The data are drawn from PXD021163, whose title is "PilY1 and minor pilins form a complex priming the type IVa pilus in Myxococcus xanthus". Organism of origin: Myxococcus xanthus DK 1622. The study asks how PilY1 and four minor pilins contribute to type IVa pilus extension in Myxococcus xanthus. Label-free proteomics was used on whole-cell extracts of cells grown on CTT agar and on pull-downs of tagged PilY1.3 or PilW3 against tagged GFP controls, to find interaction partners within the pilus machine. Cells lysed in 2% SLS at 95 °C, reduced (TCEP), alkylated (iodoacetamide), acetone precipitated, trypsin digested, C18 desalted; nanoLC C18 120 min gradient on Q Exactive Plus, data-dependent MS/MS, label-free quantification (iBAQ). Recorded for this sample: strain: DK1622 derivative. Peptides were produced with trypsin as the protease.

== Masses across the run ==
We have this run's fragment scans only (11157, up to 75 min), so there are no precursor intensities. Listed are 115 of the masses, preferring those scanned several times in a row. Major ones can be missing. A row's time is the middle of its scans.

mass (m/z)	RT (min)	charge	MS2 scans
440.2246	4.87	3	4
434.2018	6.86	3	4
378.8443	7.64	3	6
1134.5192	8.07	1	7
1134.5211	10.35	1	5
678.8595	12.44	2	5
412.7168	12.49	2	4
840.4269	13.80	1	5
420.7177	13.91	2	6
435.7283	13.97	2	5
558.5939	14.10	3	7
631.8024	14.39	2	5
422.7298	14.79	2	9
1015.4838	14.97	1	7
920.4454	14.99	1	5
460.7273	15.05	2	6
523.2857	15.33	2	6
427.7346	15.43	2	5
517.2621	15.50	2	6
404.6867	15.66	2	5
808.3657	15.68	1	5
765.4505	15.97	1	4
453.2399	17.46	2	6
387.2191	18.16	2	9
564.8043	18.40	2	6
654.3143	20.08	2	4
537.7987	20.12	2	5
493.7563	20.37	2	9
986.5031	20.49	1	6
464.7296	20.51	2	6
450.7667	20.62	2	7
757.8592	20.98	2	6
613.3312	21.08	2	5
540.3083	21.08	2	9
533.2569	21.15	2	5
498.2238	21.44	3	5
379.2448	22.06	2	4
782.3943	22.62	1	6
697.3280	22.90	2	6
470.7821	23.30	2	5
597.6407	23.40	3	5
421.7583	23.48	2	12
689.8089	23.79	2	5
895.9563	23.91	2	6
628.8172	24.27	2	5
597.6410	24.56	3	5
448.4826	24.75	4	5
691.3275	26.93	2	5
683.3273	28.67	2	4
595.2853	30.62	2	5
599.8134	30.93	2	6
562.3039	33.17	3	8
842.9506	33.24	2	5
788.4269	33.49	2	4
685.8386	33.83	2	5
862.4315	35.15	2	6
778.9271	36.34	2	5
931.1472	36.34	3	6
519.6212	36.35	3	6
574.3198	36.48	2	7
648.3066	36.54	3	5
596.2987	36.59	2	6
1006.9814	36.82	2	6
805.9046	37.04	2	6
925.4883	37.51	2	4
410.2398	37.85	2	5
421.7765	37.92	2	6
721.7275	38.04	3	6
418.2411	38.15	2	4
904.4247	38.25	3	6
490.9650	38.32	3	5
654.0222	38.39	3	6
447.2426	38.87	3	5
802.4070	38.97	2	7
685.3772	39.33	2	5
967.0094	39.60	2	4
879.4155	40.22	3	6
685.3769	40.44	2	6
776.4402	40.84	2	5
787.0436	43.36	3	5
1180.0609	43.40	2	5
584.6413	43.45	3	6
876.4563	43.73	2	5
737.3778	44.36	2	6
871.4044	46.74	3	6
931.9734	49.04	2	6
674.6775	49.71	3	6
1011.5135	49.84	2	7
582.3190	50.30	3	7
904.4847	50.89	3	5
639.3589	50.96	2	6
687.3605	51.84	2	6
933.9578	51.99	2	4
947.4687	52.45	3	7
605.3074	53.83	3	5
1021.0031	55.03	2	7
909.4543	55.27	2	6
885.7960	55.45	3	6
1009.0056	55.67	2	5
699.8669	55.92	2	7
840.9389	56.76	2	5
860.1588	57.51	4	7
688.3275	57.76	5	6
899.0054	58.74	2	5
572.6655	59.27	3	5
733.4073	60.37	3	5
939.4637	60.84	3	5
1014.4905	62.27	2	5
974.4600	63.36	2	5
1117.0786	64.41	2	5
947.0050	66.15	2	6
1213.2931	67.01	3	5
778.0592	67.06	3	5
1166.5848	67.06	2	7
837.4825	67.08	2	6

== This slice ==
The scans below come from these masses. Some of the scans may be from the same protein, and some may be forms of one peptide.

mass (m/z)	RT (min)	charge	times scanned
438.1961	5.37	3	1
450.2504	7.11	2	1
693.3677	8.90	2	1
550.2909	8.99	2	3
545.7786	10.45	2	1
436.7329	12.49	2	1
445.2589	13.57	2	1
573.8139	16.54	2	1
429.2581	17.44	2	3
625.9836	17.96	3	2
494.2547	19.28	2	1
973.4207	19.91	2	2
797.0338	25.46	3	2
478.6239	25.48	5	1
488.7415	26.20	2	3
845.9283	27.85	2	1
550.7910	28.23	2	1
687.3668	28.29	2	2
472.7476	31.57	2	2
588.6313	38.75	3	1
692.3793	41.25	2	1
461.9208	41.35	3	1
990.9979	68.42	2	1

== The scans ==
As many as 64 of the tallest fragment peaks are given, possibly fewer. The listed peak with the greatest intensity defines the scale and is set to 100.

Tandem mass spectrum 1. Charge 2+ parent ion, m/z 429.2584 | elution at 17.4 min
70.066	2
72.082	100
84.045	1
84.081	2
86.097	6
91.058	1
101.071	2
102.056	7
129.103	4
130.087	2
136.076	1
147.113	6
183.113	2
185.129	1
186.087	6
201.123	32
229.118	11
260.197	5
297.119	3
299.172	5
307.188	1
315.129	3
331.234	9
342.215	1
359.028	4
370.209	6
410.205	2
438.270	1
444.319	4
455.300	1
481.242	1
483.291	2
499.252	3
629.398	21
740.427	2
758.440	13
Likeliest peptide: VEGQIALK, high, 99%
Source protein: Bactofilin BacN (bacN, Q1D3H0)
Assigned peaks: 72.082: Imm-V; 84.045: Imm-E-H2O; 84.081: Imm-K-NH3; 86.097: Imm-L/I; 101.071: Imm-Q; 102.056: Imm-E; 129.103: y1-H2O; 130.087: y1-NH3; 147.113: y1; 185.129: internal-IA; 186.087: internal-GQ; 201.123: a2; 229.118: b2; 260.197: y2; 297.119: internal-EGQ-H2O; 299.172: internal-GQI; 315.129: internal-EGQ; 331.234: y3; 370.209: internal-GQIA; 444.319: y4; 629.398: y6; 740.427: y7-H2O; 758.440: y7

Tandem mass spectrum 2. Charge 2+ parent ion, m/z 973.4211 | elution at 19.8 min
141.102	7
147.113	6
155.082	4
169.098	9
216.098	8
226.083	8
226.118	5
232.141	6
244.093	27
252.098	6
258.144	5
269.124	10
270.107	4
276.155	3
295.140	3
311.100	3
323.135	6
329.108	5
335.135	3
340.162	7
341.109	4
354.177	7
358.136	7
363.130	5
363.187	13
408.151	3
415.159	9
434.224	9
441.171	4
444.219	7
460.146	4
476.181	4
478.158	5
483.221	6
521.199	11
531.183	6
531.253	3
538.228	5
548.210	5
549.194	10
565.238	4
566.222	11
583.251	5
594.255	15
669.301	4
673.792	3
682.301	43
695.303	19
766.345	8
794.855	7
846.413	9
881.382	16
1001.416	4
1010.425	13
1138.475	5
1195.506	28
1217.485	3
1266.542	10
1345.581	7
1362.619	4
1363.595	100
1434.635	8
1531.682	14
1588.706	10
Likeliest peptide: NENGPAPAGQEWTC[+57.0215]ASEK, high, 99%
Source protein: Lipoprotein (MXAN_6574, Q1CY27)
Assigned peaks: 141.102: internal-PA-CO; 147.113: y1; 155.082: internal-GP; 169.098: internal-PA; 216.098: a2; 226.083: b2-H2O; 226.118: internal-GPA; 244.093: b2; 258.144: y2-H2O; 269.124: internal-NGP; 276.155: y2; 340.162: internal-NGPA; 341.109: b3-NH3; 354.177: internal-PAGQ; 358.136: b3; 363.187: y3; 415.159: b4; 434.224: y4; 483.221: internal-PAGQE; 565.238: b6-H2O; 566.222: b6-NH3; 583.251: b6; 594.255: y5; 669.301: internal-PAGQEW; 673.792: y12-NH3 2+; 682.301: y12 2+; 695.303: y6; 766.345: y14 2+; 794.855: y15 2+; 881.382: y7; 1010.425: y8; 1138.475: y9; 1195.506: y10; 1266.542: y11; 1345.581: y12-H2O; 1363.595: y12; 1434.635: y13; 1531.682: y14; 1588.706: y15

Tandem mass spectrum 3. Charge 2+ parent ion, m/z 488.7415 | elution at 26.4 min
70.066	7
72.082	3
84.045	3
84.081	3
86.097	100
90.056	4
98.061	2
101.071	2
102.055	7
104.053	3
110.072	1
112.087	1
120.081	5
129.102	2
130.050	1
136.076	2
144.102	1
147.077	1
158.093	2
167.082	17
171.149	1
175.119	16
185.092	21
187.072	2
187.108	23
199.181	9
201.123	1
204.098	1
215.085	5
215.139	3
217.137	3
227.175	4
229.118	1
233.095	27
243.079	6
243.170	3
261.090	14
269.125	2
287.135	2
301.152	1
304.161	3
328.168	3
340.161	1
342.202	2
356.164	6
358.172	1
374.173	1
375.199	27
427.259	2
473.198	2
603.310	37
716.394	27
Likeliest peptide: EMLLDAER, high, 99%
Source protein: Lipoprotein (MXAN_7023, Q1CWT7)
Assigned peaks: 84.045: Imm-E-H2O; 86.097: Imm-L/I; 102.055: a1; 104.053: Imm-M; 112.087: Imm-R-NH3; 158.093: y1-NH3; 175.119: y1; 187.072: internal-DA; 199.181: internal-LL-CO; 201.123: internal-LD-CO; 227.175: internal-LL; 229.118: internal-LD; 233.095: a2; 243.079: b2-H2O; 261.090: b2; 287.135: y2-NH3; 304.161: y2; 342.202: internal-LLD; 356.164: b3-H2O; 358.172: y3-NH3; 374.173: b3; 375.199: y3; 473.198: y4-NH3; 603.310: y5; 716.394: y6

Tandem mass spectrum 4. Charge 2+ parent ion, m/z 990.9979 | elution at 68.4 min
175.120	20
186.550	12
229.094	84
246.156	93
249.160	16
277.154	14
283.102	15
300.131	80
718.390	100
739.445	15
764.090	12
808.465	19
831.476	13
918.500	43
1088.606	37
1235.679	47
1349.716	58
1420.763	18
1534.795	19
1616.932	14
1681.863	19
Likeliest peptide: NNAFNANFVASLPLFDAR, low, 50% / NNAFNANFVASIPLFDAR, low, 50%
These differ only by I and L, which have the same mass.
Source protein: Efflux transporter, outer membrane efflux protein (MXAN_3905, Q1D5I8)
Assigned peaks for the leading candidate: 175.120: y1; 229.094: b2; 246.156: y2; 283.102: b3-NH3; 300.131: b3; 718.390: y6; 831.476: y7; 918.500: y8; 1088.606: y10; 1235.679: y11; 1349.716: y12; 1420.763: y13; 1534.795: y14; 1681.863: y15

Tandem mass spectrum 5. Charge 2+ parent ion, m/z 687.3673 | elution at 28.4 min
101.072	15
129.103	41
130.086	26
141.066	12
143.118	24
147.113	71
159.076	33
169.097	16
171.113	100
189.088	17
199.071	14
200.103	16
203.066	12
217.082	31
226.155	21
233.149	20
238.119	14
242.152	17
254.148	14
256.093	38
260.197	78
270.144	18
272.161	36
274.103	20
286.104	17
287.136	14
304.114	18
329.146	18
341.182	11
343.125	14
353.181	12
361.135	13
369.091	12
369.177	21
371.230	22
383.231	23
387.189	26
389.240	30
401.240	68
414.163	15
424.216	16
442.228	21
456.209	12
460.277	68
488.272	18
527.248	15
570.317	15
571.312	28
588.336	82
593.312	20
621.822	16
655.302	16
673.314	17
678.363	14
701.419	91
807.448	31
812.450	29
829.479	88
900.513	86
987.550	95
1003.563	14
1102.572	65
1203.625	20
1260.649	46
Likeliest peptide: LGTDSAQIQAELK, high, 99%
Source protein: Tol-pal system protein YbgF (ygbF, Q1D227)
Assigned peaks: 101.072: Imm-Q; 129.103: y1-H2O; 130.086: y1-NH3; 141.066: internal-GT-H2O; 143.118: a2; 147.113: y1; 159.076: internal-GT; 171.113: b2; 189.088: internal-TD-CO; 199.071: internal-TD-H2O; 200.103: internal-AQ; 203.066: internal-DS; 217.082: internal-TD; 242.152: internal-QI; 254.148: b3-H2O; 256.093: internal-GTD-H2O; 260.197: y2; 272.161: b3; 274.103: internal-GTD; 286.104: internal-TDS-H2O; 287.136: internal-SAQ; 304.114: internal-TDS; 329.146: internal-QAE; 361.135: internal-GTDS; 369.177: b4-H2O; 371.230: y3-H2O; 387.189: b4; 389.240: y3; 442.228: internal-IQAE; 456.209: b5-H2O; 460.277: y4; 527.248: b6-H2O; 571.312: y5-NH3; 588.336: y5; 593.312: y11-H2O 2+; 621.822: y12-H2O 2+; 655.302: b7-H2O; 673.314: b7; 678.363: parent-H2O 2+; 701.419: y6; 812.450: y7-NH3; 829.479: y7; 900.513: y8; 987.550: y9; 1102.572: y10; 1203.625: y11; 1260.649: y12

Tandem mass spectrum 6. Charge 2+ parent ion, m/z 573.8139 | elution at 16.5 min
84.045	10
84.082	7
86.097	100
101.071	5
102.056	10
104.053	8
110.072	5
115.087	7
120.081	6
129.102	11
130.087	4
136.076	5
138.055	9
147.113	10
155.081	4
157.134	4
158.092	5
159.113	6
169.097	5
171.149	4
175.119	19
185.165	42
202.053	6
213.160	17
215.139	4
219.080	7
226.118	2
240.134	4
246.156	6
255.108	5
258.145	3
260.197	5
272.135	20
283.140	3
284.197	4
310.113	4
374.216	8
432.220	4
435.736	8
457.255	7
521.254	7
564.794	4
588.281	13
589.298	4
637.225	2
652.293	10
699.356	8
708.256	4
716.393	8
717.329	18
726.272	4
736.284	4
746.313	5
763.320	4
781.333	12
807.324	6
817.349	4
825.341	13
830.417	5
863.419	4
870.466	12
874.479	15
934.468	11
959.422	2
Likeliest peptide: LVAM[+15.9949]QGEAALK, high, 98%
Source protein: Tol-pal system protein YbgF (ygbF, Q1D227)
Assigned peaks: 84.045: Imm-E-H2O; 84.082: Imm-K-NH3; 86.097: Imm-L/I; 101.071: Imm-Q; 102.056: Imm-E; 104.053: Imm-M; 129.102: y1-H2O; 130.087: y1-NH3; 147.113: y1; 185.165: a2; 213.160: b2; 260.197: y2; 284.197: b3; 432.220: y8 2+; 716.393: y7; 870.466: y9-CH4SO; 934.468: y9

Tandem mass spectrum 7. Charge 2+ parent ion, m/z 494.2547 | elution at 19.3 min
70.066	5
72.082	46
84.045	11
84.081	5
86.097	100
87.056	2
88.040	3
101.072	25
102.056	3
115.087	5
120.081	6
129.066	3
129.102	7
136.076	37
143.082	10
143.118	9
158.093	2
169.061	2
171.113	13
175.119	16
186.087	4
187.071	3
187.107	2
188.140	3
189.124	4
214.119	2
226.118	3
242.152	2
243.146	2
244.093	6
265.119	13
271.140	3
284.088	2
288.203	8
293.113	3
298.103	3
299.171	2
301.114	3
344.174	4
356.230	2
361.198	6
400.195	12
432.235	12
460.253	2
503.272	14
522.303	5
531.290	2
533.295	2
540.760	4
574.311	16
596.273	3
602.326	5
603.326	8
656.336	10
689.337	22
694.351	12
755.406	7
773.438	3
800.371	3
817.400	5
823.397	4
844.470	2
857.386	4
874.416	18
Likeliest peptide: LGQDAAAWR, high, 99%
Source protein: Tetratricopeptide repeat protein (MXAN_5319, Q1D1K3)
Assigned peaks: 84.045: Imm-Q-NH3; 86.097: Imm-L/I; 88.040: Imm-D; 101.072: Imm-Q; 143.118: a2; 158.093: y1-NH3; 171.113: b2; 175.119: y1; 186.087: internal-GQ; 187.071: internal-DA; 244.093: internal-QD; 299.171: b3; 301.114: internal-GQD; 344.174: y2-NH3; 361.198: y2; 400.195: y7-H2O 2+; 432.235: y3; 503.272: y4; 574.311: y5; 689.337: y6; 800.371: y7-NH3; 817.400: y7; 857.386: y8-NH3; 874.416: y8
Probable second peptide in the scan: AAAGIAAGDLR, 2+, precursor 493.28. Ions: 143.082: b2; 214.119: b3; 271.140: b4; 288.203: y2; 460.253: y4; 531.290: y5; 602.326: y6

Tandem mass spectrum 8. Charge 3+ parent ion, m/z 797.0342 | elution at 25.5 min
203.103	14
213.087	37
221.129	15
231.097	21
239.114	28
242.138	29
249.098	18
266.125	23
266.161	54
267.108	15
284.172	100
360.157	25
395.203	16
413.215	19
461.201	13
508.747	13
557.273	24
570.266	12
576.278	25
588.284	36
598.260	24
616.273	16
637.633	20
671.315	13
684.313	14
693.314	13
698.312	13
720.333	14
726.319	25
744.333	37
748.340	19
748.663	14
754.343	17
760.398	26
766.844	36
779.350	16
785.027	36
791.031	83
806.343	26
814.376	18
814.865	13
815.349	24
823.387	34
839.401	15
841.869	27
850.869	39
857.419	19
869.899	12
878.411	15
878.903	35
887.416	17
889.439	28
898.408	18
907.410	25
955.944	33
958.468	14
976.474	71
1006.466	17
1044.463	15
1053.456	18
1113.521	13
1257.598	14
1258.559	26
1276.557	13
Likeliest peptide: ETFTHQLGSMGSHSEALYEHK, high, 99%
Source protein: Lipoprotein (MXAN_7023, Q1CWT7)
Assigned peaks: 203.103: a2; 213.087: b2-H2O; 231.097: b2; 239.114: internal-TH; 249.098: internal-EH-H2O; 266.125: internal-HQ; 266.161: y2-H2O; 267.108: internal-EH; 284.172: y2; 360.157: b3-H2O; 395.203: y3-H2O; 413.215: y3; 461.201: b4-H2O; 557.273: y9 2+; 576.278: y4; 598.260: b5-H2O; 616.273: b5; 671.315: y18 3+; 698.312: b13-H2O 2+; 720.333: y19 3+; 726.319: b6-H2O; 744.333: b6; 760.398: y6; 766.844: y14 2+; 791.031: parent-H2O 3+; 806.343: b15-H2O 2+; 814.376: y15-H2O 2+; 814.865: y15-NH3 2+; 815.349: b15 2+; 823.387: y15 2+; 839.401: b7-H2O; 841.869: b16-H2O 2+; 850.869: b16 2+; 857.419: b7; 878.411: y16-H2O 2+; 878.903: y16-NH3 2+; 887.416: y16 2+; 889.439: y7; 898.408: b17-H2O 2+; 907.410: b17 2+; 955.944: y17 2+; 958.468: y8-H2O; 976.474: y8; 1006.466: y18 2+; 1044.463: b19-H2O 2+; 1053.456: b19 2+; 1113.521: y9; 1257.598: y11; 1258.559: b12-H2O; 1276.557: b12

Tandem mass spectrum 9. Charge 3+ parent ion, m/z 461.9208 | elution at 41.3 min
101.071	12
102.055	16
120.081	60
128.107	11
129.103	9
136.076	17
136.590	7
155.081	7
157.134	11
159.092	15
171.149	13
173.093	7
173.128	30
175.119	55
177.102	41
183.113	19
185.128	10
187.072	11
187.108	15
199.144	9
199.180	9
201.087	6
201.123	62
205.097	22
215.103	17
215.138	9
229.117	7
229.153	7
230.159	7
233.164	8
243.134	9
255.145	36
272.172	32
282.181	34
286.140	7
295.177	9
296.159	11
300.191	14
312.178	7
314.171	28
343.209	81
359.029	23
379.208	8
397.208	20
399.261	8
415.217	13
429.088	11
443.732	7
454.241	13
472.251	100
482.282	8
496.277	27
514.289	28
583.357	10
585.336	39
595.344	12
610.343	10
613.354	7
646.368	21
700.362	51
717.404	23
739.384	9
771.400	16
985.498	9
Likeliest peptide: VTVVDVADLEAPR, high, 99%
Source protein: Lipoprotein (MXAN_7023, Q1CWT7)
Assigned peaks: 102.055: Imm-E; 136.590: y2 2+; 171.149: internal-VV-CO; 173.093: internal-EA-CO; 173.128: a2; 175.119: y1; 183.113: b2-H2O; 187.072: internal-AD; 187.108: internal-VD-CO; 199.144: internal-VV; 201.087: internal-EA; 201.123: b2; 215.103: internal-VD; 215.138: internal-LE-CO; 229.117: internal-DL; 243.134: internal-LE; 255.145: y2-NH3; 272.172: y2; 282.181: b3-H2O; 286.140: internal-DVA; 300.191: b3; 314.171: internal-VVD; 343.209: y3; 399.261: b4; 415.217: internal-TVVD; 454.241: y4-H2O; 472.251: y4; 496.277: b5-H2O; 514.289: b5; 585.336: y5; 595.344: b6-H2O; 613.354: b6; 700.362: y6; 771.400: y7; 985.498: y9

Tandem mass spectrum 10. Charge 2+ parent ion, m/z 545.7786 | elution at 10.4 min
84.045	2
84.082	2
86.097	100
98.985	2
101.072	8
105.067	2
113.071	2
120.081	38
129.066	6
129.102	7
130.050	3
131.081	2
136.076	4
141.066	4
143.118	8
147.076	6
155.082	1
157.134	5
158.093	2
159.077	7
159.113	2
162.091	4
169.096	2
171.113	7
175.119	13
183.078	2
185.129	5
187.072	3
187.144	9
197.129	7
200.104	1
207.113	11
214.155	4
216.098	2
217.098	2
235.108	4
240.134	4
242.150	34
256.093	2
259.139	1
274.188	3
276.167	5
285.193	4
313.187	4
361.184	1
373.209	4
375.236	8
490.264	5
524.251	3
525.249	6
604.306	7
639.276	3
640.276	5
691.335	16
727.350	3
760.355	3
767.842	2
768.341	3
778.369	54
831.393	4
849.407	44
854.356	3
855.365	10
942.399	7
Likeliest peptide: AGLASSNDVTR, high, 99%
Source protein: Efflux transporter, outer membrane efflux protein (MXAN_3905, Q1D5I8)
Assigned peaks: 86.097: Imm-L/I; 101.072: a2; 129.066: b2; 131.081: internal-AS-CO; 141.066: internal-AS-H2O; 143.118: internal-GL-CO; 157.134: internal-LA-CO; 158.093: y1-NH3; 159.077: internal-AS; 171.113: internal-GL; 175.119: y1; 185.129: internal-LA; 214.155: a3; 242.150: b3; 259.139: y2-NH3; 276.167: y2; 285.193: a4; 313.187: b4; 375.236: y3; 490.264: y4; 604.306: y5; 691.335: y6; 760.355: y7-H2O; 778.369: y7; 831.393: y8-H2O; 849.407: y8

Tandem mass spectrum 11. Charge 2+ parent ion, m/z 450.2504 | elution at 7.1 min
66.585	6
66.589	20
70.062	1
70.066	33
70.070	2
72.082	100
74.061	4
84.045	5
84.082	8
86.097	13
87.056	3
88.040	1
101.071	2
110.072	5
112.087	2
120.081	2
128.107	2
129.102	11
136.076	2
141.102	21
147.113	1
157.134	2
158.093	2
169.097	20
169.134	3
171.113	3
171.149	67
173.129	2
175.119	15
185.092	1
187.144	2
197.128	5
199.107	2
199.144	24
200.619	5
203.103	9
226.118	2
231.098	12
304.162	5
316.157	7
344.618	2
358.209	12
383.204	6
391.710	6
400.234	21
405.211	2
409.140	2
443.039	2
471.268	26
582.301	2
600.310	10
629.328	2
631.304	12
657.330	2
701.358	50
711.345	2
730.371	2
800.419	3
Likeliest peptide: VVTEAPAGR, high, 99%
Source protein: Uncharacterized protein (MXAN_0804, Q1DE56)
Assigned peaks: 70.066: Imm-P; 72.082: Imm-V; 74.061: Imm-T; 84.045: Imm-E-H2O; 112.087: Imm-R-NH3; 141.102: internal-AP-CO; 158.093: y1-NH3; 169.097: internal-AP; 171.149: a2; 175.119: y1; 199.144: b2; 200.619: y4 2+; 203.103: internal-TE-CO; 226.118: internal-PAG; 231.098: internal-TE; 383.204: y4-NH3; 391.710: y8-H2O 2+; 400.234: y4; 471.268: y5; 582.301: y6-H2O; 600.310: y6; 701.358: y7

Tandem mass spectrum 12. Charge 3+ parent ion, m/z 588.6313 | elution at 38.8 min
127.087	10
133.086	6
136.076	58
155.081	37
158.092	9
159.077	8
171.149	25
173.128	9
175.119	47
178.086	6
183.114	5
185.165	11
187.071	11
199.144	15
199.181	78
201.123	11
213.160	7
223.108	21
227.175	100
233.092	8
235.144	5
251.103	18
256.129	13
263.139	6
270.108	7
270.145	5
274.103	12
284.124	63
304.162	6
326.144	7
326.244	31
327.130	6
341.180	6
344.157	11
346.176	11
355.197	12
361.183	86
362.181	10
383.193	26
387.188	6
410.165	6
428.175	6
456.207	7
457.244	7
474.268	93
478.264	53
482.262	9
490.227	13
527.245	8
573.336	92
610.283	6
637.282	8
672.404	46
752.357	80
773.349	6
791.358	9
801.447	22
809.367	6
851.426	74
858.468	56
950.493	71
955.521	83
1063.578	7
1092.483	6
Likeliest peptide: YSLSADATPGEVVIGER, high, 99%
Source protein: Lipoprotein (MXAN_6574, Q1CY27)
Assigned peaks: 127.087: internal-PG-CO; 136.076: Imm-Y; 155.081: internal-PG; 158.092: y1-NH3; 159.077: internal-SA; 171.149: internal-VV-CO; 173.128: internal-SL-CO; 175.119: y1; 183.114: internal-SL-H2O; 185.165: internal-VI-CO; 187.071: internal-AD; 199.144: internal-VV; 201.123: internal-SL; 213.160: internal-VI; 223.108: a2; 233.092: b2-H2O; 251.103: b2; 256.129: internal-TPG; 270.145: internal-ATP; 274.103: internal-SAD; 284.124: internal-PGE; 304.162: y2; 344.157: y3-NH3; 346.176: b3-H2O; 361.183: y3; 383.193: internal-PGEV; 387.188: internal-LSAD; 457.244: y4-NH3; 474.268: y4; 478.264: y9 2+; 482.262: internal-PGEVV; 573.336: y5; 637.282: b6; 672.404: y6; 791.358: b8-H2O; 801.447: y7; 809.367: b8; 858.468: y8; 955.521: y9; 1092.483: b11
Probable second peptide in the scan: LLVVYVEGER, 2+, precursor 588.84. Ions: 227.175: b2; 326.244: b3; 490.227: y4; 752.357: y6; 851.426: y7; 950.493: y8; 1063.578: y9

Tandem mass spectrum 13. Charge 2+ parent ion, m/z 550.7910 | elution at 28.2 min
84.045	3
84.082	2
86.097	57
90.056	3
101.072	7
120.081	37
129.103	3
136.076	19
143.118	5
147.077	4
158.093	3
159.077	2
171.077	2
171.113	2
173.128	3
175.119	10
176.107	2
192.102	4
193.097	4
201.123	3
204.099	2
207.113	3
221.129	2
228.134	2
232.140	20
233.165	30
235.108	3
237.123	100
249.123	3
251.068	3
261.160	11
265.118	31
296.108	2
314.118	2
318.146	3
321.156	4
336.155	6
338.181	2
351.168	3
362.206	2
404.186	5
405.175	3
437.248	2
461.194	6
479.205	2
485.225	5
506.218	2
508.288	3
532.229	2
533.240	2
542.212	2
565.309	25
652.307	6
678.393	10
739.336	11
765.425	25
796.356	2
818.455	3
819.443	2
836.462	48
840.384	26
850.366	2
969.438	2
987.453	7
Likeliest peptide: TYASLGAVYR, high, 99%
Source protein: Tetratricopeptide repeat protein (MXAN_5319, Q1D1K3)
Assigned peaks: 86.097: Imm-L/I; 136.076: Imm-Y; 143.118: internal-LG-CO; 158.093: y1-NH3; 159.077: internal-AS; 171.113: internal-LG; 173.128: internal-SL-CO; 175.119: y1; 201.123: internal-SL; 207.113: internal-YA-CO; 228.134: internal-GAV; 235.108: internal-YA; 237.123: a2; 265.118: b2; 318.146: b3-H2O; 321.156: y2-NH3; 336.155: b3; 338.181: y2; 405.175: b4-H2O; 437.248: y3; 508.288: y4; 565.309: y5; 678.393: y6; 765.425: y7; 818.455: y8-H2O; 819.443: y8-NH3; 836.462: y8
Probable second peptide in the scan: IFTSTFGDGR, 2+, precursor 550.77. Ions: 232.140: y2; 261.160: b2; 362.206: b3; 404.186: y4; 652.307: y6; 739.336: y7; 840.384: y8; 987.453: y9

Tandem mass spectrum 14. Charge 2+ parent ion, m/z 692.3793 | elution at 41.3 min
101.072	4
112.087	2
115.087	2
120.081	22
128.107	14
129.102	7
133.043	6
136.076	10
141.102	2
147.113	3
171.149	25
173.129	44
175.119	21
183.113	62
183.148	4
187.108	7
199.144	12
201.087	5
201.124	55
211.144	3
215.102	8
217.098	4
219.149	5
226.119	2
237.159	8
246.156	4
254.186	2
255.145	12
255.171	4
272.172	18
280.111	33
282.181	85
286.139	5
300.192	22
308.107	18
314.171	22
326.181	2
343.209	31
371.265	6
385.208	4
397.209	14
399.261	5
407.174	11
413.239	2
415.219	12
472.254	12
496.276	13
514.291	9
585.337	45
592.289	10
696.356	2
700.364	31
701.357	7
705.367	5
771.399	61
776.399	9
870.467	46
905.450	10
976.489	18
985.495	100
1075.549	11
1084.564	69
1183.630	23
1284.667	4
Same neutral mass as scan 9, at another charge and at about the same time. Recurring here: that scan's y1, y2, y3, y4, y5, y6, y7 and y9.
Likeliest peptide: VTVVDVADLEAPR, high, 99%
Source protein: Lipoprotein (MXAN_7023, Q1CWT7)
Assigned peaks: 112.087: Imm-R-NH3; 171.149: internal-VV-CO; 173.129: a2; 175.119: y1; 183.113: b2-H2O; 187.108: internal-VD-CO; 199.144: internal-VV; 201.087: internal-EA; 201.124: b2; 215.102: internal-VD; 255.145: y2-NH3; 272.172: y2; 282.181: b3-H2O; 286.139: internal-DVA; 300.192: b3; 314.171: internal-VVD; 326.181: y3-NH3; 343.209: y3; 371.265: a4; 385.208: internal-VDVA; 399.261: b4; 413.239: internal-VVDV; 415.219: internal-TVVD; 472.254: y4; 496.276: b5-H2O; 514.291: b5; 585.337: y5; 700.364: y6; 771.399: y7; 870.467: y8; 985.495: y9; 1084.564: y10; 1183.630: y11

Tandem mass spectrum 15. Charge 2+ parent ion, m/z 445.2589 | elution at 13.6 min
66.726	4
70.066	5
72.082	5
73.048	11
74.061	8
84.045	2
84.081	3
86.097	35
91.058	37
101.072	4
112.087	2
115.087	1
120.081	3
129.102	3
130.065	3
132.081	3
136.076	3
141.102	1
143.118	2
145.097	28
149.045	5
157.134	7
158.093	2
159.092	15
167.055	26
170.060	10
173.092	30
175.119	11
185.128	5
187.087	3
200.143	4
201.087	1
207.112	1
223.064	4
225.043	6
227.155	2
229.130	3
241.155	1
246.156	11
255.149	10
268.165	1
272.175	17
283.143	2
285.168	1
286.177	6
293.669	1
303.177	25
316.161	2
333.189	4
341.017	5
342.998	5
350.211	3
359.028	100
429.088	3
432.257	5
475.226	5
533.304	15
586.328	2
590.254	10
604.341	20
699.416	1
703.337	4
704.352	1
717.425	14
Likeliest peptide: TALATVSAR, high, 99%
Source protein: Cytochrome P450 family protein (MXAN_1743, Q1DBI0)
Assigned peaks: 72.082: Imm-V; 74.061: a1; 86.097: Imm-L/I; 112.087: Imm-R-NH3; 145.097: a2; 158.093: y1-NH3; 173.092: b2; 175.119: y1; 229.130: y2-NH3; 246.156: y2; 268.165: b3-H2O; 286.177: b3; 293.669: y6-H2O 2+; 316.161: y3-NH3; 333.189: y3; 350.211: y7-H2O 2+; 432.257: y4; 533.304: y5; 586.328: y6-H2O; 604.341: y6; 699.416: y7-H2O; 717.425: y7

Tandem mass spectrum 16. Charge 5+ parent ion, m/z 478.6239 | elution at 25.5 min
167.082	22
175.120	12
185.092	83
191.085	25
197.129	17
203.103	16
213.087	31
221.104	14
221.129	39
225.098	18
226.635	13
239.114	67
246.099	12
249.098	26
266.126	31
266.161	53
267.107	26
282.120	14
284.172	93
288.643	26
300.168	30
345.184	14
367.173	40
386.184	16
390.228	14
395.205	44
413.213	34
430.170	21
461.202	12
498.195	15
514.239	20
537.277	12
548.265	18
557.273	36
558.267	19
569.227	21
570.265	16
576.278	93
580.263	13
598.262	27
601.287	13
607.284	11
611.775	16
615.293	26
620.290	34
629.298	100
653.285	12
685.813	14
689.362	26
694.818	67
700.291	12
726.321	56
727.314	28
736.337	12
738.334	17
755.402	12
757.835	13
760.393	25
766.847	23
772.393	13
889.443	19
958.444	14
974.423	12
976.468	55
Same neutral mass as scan 8, at another charge and at about the same time. Shared peaks include that scan's y2, y3, y4, y6, y7, y8, y9 2+ and y14 2+.
Likeliest peptide: ETFTHQLGSMGSHSEALYEHK, high, 99%
Source protein: Lipoprotein (MXAN_7023, Q1CWT7)
Assigned peaks: 203.103: a2; 213.087: b2-H2O; 221.104: internal-TH-H2O; 225.098: internal-SH; 239.114: internal-TH; 249.098: internal-EH-H2O; 266.126: internal-HQ; 266.161: y2-H2O; 267.107: internal-EH; 282.120: internal-GSH; 284.172: y2; 288.643: y4 2+; 345.184: y5 2+; 367.173: internal-THQ; 386.184: internal-FTH; 395.205: y3-H2O; 413.213: y3; 430.170: internal-YEH; 461.202: b4-H2O; 514.239: internal-FTHQ; 548.265: y9-H2O 2+; 557.273: y9 2+; 558.267: y4-H2O; 576.278: y4; 598.262: b5-H2O; 620.290: y11-H2O 2+; 629.298: y11 2+; 685.813: y12-H2O 2+; 689.362: y5; 694.818: y12 2+; 726.321: b6-H2O; 738.334: y13 2+; 757.835: y14-H2O 2+; 760.393: y6; 766.847: y14 2+; 889.443: y7; 976.468: y8

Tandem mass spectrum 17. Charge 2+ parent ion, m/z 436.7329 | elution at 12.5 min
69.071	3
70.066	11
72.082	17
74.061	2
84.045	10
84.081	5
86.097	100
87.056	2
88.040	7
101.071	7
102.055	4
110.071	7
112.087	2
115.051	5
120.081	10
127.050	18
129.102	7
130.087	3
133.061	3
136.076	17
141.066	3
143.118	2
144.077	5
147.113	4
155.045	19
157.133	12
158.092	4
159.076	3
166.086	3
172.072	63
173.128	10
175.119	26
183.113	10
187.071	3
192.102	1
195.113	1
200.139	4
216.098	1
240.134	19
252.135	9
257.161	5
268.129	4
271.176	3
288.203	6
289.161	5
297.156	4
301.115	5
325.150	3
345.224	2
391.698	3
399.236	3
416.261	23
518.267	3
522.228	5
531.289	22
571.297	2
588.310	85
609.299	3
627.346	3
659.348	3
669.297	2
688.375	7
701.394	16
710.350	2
Likeliest peptide: GNIGDQIR, high, 99%
Source protein: Cytochrome P450 family protein (MXAN_1743, Q1DBI0)
Assigned peaks: 84.045: Imm-Q-NH3; 86.097: Imm-L/I; 87.056: Imm-N; 88.040: Imm-D; 101.071: Imm-Q; 112.087: Imm-R-NH3; 144.077: a2; 155.045: b2-NH3; 158.092: y1-NH3; 172.072: b2; 175.119: y1; 257.161: a3; 268.129: b3-NH3; 271.176: y2-NH3; 288.203: y2; 301.115: internal-GDQ; 325.150: b4-NH3; 399.236: y3-NH3; 416.261: y3; 531.289: y4; 588.310: y5; 701.394: y6

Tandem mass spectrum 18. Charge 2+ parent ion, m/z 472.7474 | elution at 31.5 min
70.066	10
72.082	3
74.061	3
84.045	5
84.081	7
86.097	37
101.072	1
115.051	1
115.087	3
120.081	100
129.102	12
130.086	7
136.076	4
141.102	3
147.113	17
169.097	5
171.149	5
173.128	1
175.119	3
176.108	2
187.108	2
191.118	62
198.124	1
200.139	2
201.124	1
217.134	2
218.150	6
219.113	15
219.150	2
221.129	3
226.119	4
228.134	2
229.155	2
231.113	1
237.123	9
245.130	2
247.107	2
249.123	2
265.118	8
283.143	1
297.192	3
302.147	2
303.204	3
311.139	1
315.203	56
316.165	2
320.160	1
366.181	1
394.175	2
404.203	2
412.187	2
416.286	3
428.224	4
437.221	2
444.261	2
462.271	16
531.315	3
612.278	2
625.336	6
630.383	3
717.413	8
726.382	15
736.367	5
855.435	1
Likeliest peptide: AFTYFPAK, high, 99%
Source protein: Lipoprotein (MXAN_7023, Q1CWT7)
Assigned peaks: 70.066: Imm-P; 74.061: Imm-T; 84.081: Imm-K-NH3; 120.081: Imm-F; 129.102: y1-H2O; 130.086: y1-NH3; 136.076: Imm-Y; 141.102: internal-PA-CO; 147.113: y1; 169.097: internal-PA; 191.118: a2; 200.139: y2-H2O; 201.124: y2-NH3; 217.134: internal-FP-CO; 218.150: y2; 219.113: b2; 221.129: internal-FT-CO; 231.113: internal-FT-H2O; 237.123: internal-TY-CO; 245.130: internal-FP; 247.107: internal-TY-H2O; 249.123: internal-FT; 265.118: internal-TY; 283.143: internal-YF-CO; 297.192: y3-H2O; 302.147: b3-H2O; 311.139: internal-YF; 315.203: y3; 316.165: internal-FPA; 320.160: b3; 394.175: internal-FTY-H2O; 412.187: internal-FTY; 428.224: y7-H2O 2+; 444.261: y4-H2O; 462.271: y4; 612.278: b5-H2O; 625.336: y5; 726.382: y6; 855.435: y7-H2O

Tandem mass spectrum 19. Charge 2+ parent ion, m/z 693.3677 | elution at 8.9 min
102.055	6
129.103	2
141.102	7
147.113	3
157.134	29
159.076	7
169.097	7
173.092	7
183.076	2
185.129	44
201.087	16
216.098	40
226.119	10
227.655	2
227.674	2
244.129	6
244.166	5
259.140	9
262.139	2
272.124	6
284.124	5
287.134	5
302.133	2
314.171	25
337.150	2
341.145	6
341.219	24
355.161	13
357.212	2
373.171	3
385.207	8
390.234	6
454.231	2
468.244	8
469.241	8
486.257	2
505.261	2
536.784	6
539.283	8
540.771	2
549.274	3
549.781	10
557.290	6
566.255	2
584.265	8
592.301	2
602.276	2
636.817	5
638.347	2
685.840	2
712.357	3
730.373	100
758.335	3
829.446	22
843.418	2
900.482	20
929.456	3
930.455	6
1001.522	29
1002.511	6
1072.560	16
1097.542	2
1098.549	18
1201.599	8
Likeliest peptide: LAEATAVPQDKDK, high, 99%
Source protein: Tetratricopeptide repeat protein (MXAN_5319, Q1D1K3)
Assigned peaks: 102.055: Imm-E; 129.103: y1-H2O; 147.113: y1; 157.134: a2; 173.092: internal-AT; 183.076: internal-AE-H2O; 185.129: b2; 201.087: internal-AE; 226.119: internal-PQ; 244.129: y2-H2O; 262.139: y2; 272.124: internal-AEA; 284.124: internal-EAT-H2O; 302.133: internal-EAT; 314.171: b3; 341.145: internal-PQD; 357.212: a4; 373.171: internal-AEAT; 385.207: b4; 390.234: y3; 468.244: b5-H2O; 469.241: internal-PQDK; 486.257: b5; 505.261: y4; 536.784: y10 2+; 539.283: b6-H2O; 557.290: b6; 584.265: internal-PQDKD; 592.301: y11-H2O 2+; 636.817: y12 2+; 638.347: b7-H2O; 712.357: y6-H2O; 730.373: y6; 829.446: y7; 900.482: y8; 1001.522: y9; 1072.560: y10; 1201.599: y11
Probable second peptide in the scan: TGGAPASTEEAAPPK, 2+, precursor 692.34. Ions: 159.076: b2; 216.098: b3; 244.166: y2; 287.134: b4; 341.219: y3; 929.456: y9; 1097.542: y11

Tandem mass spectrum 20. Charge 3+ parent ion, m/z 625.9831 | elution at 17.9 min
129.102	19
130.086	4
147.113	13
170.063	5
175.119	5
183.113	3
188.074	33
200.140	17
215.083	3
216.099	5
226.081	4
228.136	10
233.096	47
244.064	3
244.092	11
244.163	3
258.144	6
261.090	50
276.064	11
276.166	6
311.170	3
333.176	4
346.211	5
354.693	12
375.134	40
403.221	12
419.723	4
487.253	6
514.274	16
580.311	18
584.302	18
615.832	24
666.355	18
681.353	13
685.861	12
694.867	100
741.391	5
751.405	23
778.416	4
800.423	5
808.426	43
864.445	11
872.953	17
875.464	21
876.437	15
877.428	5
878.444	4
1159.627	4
Likeliest peptide: MENLGTAGARPPPPPGGEK, high, 99%
Source protein: Cell shape determination protein CcmA (MXAN_7475, Q1CVJ5)
Assigned peaks: 129.102: y1-H2O; 130.086: y1-NH3; 147.113: y1; 200.140: internal-NL-CO; 216.099: internal-EN-CO; 226.081: internal-EN-H2O; 228.136: internal-NL; 233.096: a2; 244.092: internal-EN; 258.144: y2-H2O; 261.090: b2; 333.176: y3; 375.134: b3; 487.253: y5; 580.311: y12 2+; 584.302: y6; 615.832: y13 2+; 666.355: y14 2+; 681.353: y7; 685.861: y15-H2O 2+; 694.867: y15 2+; 751.405: y16 2+; 778.416: y8; 808.426: y17 2+; 864.445: y18-NH3 2+; 872.953: y18 2+; 875.464: y9; 1159.627: y12

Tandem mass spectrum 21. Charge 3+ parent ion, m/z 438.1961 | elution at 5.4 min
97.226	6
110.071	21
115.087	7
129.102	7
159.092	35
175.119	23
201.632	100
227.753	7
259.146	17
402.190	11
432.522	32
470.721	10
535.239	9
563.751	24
Likeliest peptide: WGEHGGGDDARR, high, 99%
Source protein: Tetratricopeptide repeat protein (MXAN_5319, Q1D1K3)
Assigned peaks: 110.071: Imm-H; 159.092: Imm-W; 175.119: y1; 201.632: y3 2+; 259.146: y4 2+; 402.190: y8 2+; 432.522: parent-NH3 3+; 470.721: y9 2+; 535.239: y10 2+; 563.751: y11 2+

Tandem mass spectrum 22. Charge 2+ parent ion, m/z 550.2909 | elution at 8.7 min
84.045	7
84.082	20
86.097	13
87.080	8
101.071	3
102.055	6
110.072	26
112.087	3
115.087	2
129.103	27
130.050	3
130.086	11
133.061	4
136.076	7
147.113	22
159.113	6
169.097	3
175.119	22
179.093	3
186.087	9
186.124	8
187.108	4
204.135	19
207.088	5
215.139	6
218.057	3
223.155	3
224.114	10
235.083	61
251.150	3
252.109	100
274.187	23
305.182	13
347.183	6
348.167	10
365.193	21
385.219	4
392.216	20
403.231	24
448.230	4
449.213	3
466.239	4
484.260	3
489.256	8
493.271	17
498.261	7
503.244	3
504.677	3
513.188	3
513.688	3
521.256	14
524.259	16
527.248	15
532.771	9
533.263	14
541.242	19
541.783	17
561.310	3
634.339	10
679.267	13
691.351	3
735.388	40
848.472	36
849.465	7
Likeliest peptide: NHLTIESTGK, high, 99%
Source protein: Bactofilin BacN (bacN, Q1D3H0)
Assigned peaks: 84.045: Imm-E-H2O; 84.082: Imm-K-NH3; 86.097: Imm-L/I; 102.055: Imm-E; 110.072: Imm-H; 129.103: y1-H2O; 130.086: y1-NH3; 147.113: y1; 186.124: y2-H2O; 187.108: y2-NH3; 204.135: y2; 215.139: internal-LT; 223.155: internal-HL-CO; 224.114: a2; 235.083: b2-NH3; 251.150: internal-HL; 252.109: b2; 305.182: y3; 347.183: b3-H2O; 348.167: b3-NH3; 365.193: b3; 392.216: y4; 448.230: b4-H2O; 449.213: b4-NH3; 466.239: b4; 484.260: y9-H2O 2+; 493.271: y9 2+; 503.244: y5-H2O; 521.256: y5; 561.310: b5-H2O; 634.339: y6; 735.388: y7; 848.472: y8

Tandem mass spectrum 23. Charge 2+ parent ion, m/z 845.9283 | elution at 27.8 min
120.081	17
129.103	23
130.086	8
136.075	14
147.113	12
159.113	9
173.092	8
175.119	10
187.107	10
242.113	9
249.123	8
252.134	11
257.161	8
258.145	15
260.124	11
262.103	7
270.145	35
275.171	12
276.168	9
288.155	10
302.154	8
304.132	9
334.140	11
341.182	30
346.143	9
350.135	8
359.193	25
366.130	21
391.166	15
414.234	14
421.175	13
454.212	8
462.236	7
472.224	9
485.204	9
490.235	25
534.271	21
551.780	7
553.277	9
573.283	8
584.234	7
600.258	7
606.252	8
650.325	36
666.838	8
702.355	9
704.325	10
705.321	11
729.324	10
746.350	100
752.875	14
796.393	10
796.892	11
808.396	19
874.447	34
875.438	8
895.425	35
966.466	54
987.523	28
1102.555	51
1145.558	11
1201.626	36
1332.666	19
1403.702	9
Likeliest peptide: VSTAMVDLKPDMQQK, high, 99%
Source protein: Tetratricopeptide repeat protein (MXAN_5319, Q1D1K3)
Assigned peaks: 129.103: y1-H2O; 130.086: y1-NH3; 147.113: y1; 159.113: a2; 173.092: internal-TA; 187.107: b2; 242.113: internal-STA-H2O; 257.161: y2-H2O; 258.145: y2-NH3; 260.124: internal-STA; 270.145: b3-H2O; 275.171: y2; 288.155: b3; 302.154: internal-AMV; 304.132: internal-TAM; 341.182: b4-H2O; 346.143: internal-MVD; 359.193: b4; 391.166: internal-STAM; 462.236: a5; 472.224: b5-H2O; 490.235: b5; 534.271: y4; 551.780: y9 2+; 666.838: y11 2+; 702.355: y12 2+; 704.325: b7; 729.324: y6-NH3; 746.350: y6; 752.875: y13 2+; 796.393: y14 2+; 796.892: y14 2+ iso1; 874.447: y7; 987.523: y8; 1102.555: y9; 1201.626: y10; 1332.666: y11; 1403.702: y12

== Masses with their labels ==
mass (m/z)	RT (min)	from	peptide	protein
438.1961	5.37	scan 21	WGEHGGGDDARR	Tetratricopeptide repeat protein (Q1D1K3)
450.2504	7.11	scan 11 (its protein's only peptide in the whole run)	VVTEAPAGR	Uncharacterized protein (Q1DE56) (rests on one peptide)
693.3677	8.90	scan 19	LAEATAVPQDKDK	Tetratricopeptide repeat protein (Q1D1K3)
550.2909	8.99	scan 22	NHLTIESTGK	bacN
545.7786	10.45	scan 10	AGLASSNDVTR	Efflux transporter, outer membrane efflux protein (Q1D5I8)
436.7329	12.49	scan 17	GNIGDQIR	Cytochrome P450 family protein (Q1DBI0)
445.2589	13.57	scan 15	TALATVSAR	Cytochrome P450 family protein (Q1DBI0)
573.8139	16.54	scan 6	LVAM[+15.9949]QGEAALK	ygbF
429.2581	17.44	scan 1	VEGQIALK	bacN
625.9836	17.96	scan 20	MENLGTAGARPPPPPGGEK	Cell shape determination protein CcmA (Q1CVJ5)
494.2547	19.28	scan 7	LGQDAAAWR	Tetratricopeptide repeat protein (Q1D1K3)
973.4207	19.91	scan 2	NENGPAPAGQEWTC[+57.0215]ASEK	Lipoprotein (Q1CY27)
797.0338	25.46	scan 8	ETFTHQLGSMGSHSEALYEHK	Lipoprotein (Q1CWT7)
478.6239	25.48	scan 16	ETFTHQLGSMGSHSEALYEHK	Lipoprotein (Q1CWT7)
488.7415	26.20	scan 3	EMLLDAER	Lipoprotein (Q1CWT7)
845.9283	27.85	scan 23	VSTAMVDLKPDMQQK	Tetratricopeptide repeat protein (Q1D1K3)
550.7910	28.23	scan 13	TYASLGAVYR	Tetratricopeptide repeat protein (Q1D1K3)
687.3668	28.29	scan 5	LGTDSAQIQAELK	ygbF
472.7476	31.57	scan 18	AFTYFPAK	Lipoprotein (Q1CWT7)
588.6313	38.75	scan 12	YSLSADATPGEVVIGER	Lipoprotein (Q1CY27)
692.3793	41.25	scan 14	VTVVDVADLEAPR	Lipoprotein (Q1CWT7)
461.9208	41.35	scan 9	VTVVDVADLEAPR	Lipoprotein (Q1CWT7)
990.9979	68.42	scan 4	NNAFNANFVASLPLFDAR (I or L uncertain)	Efflux transporter, outer membrane efflux protein (Q1D5I8)

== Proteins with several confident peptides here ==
- Scans 1 and 22: 2 peptides of Bactofilin BacN (bacN, Q1D3H0). These scans cover residues 31-48 of its 113 residues.
- Scans 2 and 12: 2 peptides of Lipoprotein (MXAN_6574, Q1CY27). These scans cover residues 112-129 and 455-471 of its 513 residues.
- Scans 3, 8, 9, 14, 16 and 18: 4 peptides of Lipoprotein (MXAN_7023, Q1CWT7). These scans cover residues 187-194, 240-252 and 597-625 of its 730 residues.
- Scans 4 and 10: 2 peptides of Efflux transporter, outer membrane efflux protein (MXAN_3905, Q1D5I8). These scans cover residues 129-146 and 213-223 of its 469 residues.
- Scans 5 and 6: 2 peptides of Tol-pal system protein YbgF (ygbF, Q1D227). These scans cover residues 75-87 and 164-174 of its 323 residues.
- Scans 7, 13, 19, 21 and 23: 5 peptides of Tetratricopeptide repeat protein (MXAN_5319, Q1D1K3). These scans cover residues 384-395, 486-495, 497-505 and 572-599 of its 841 residues.
- Scans 15 and 17: 2 peptides of Cytochrome P450 family protein (MXAN_1743, Q1DBI0). These scans cover residues 90-97 and 418-426 of its 478 residues.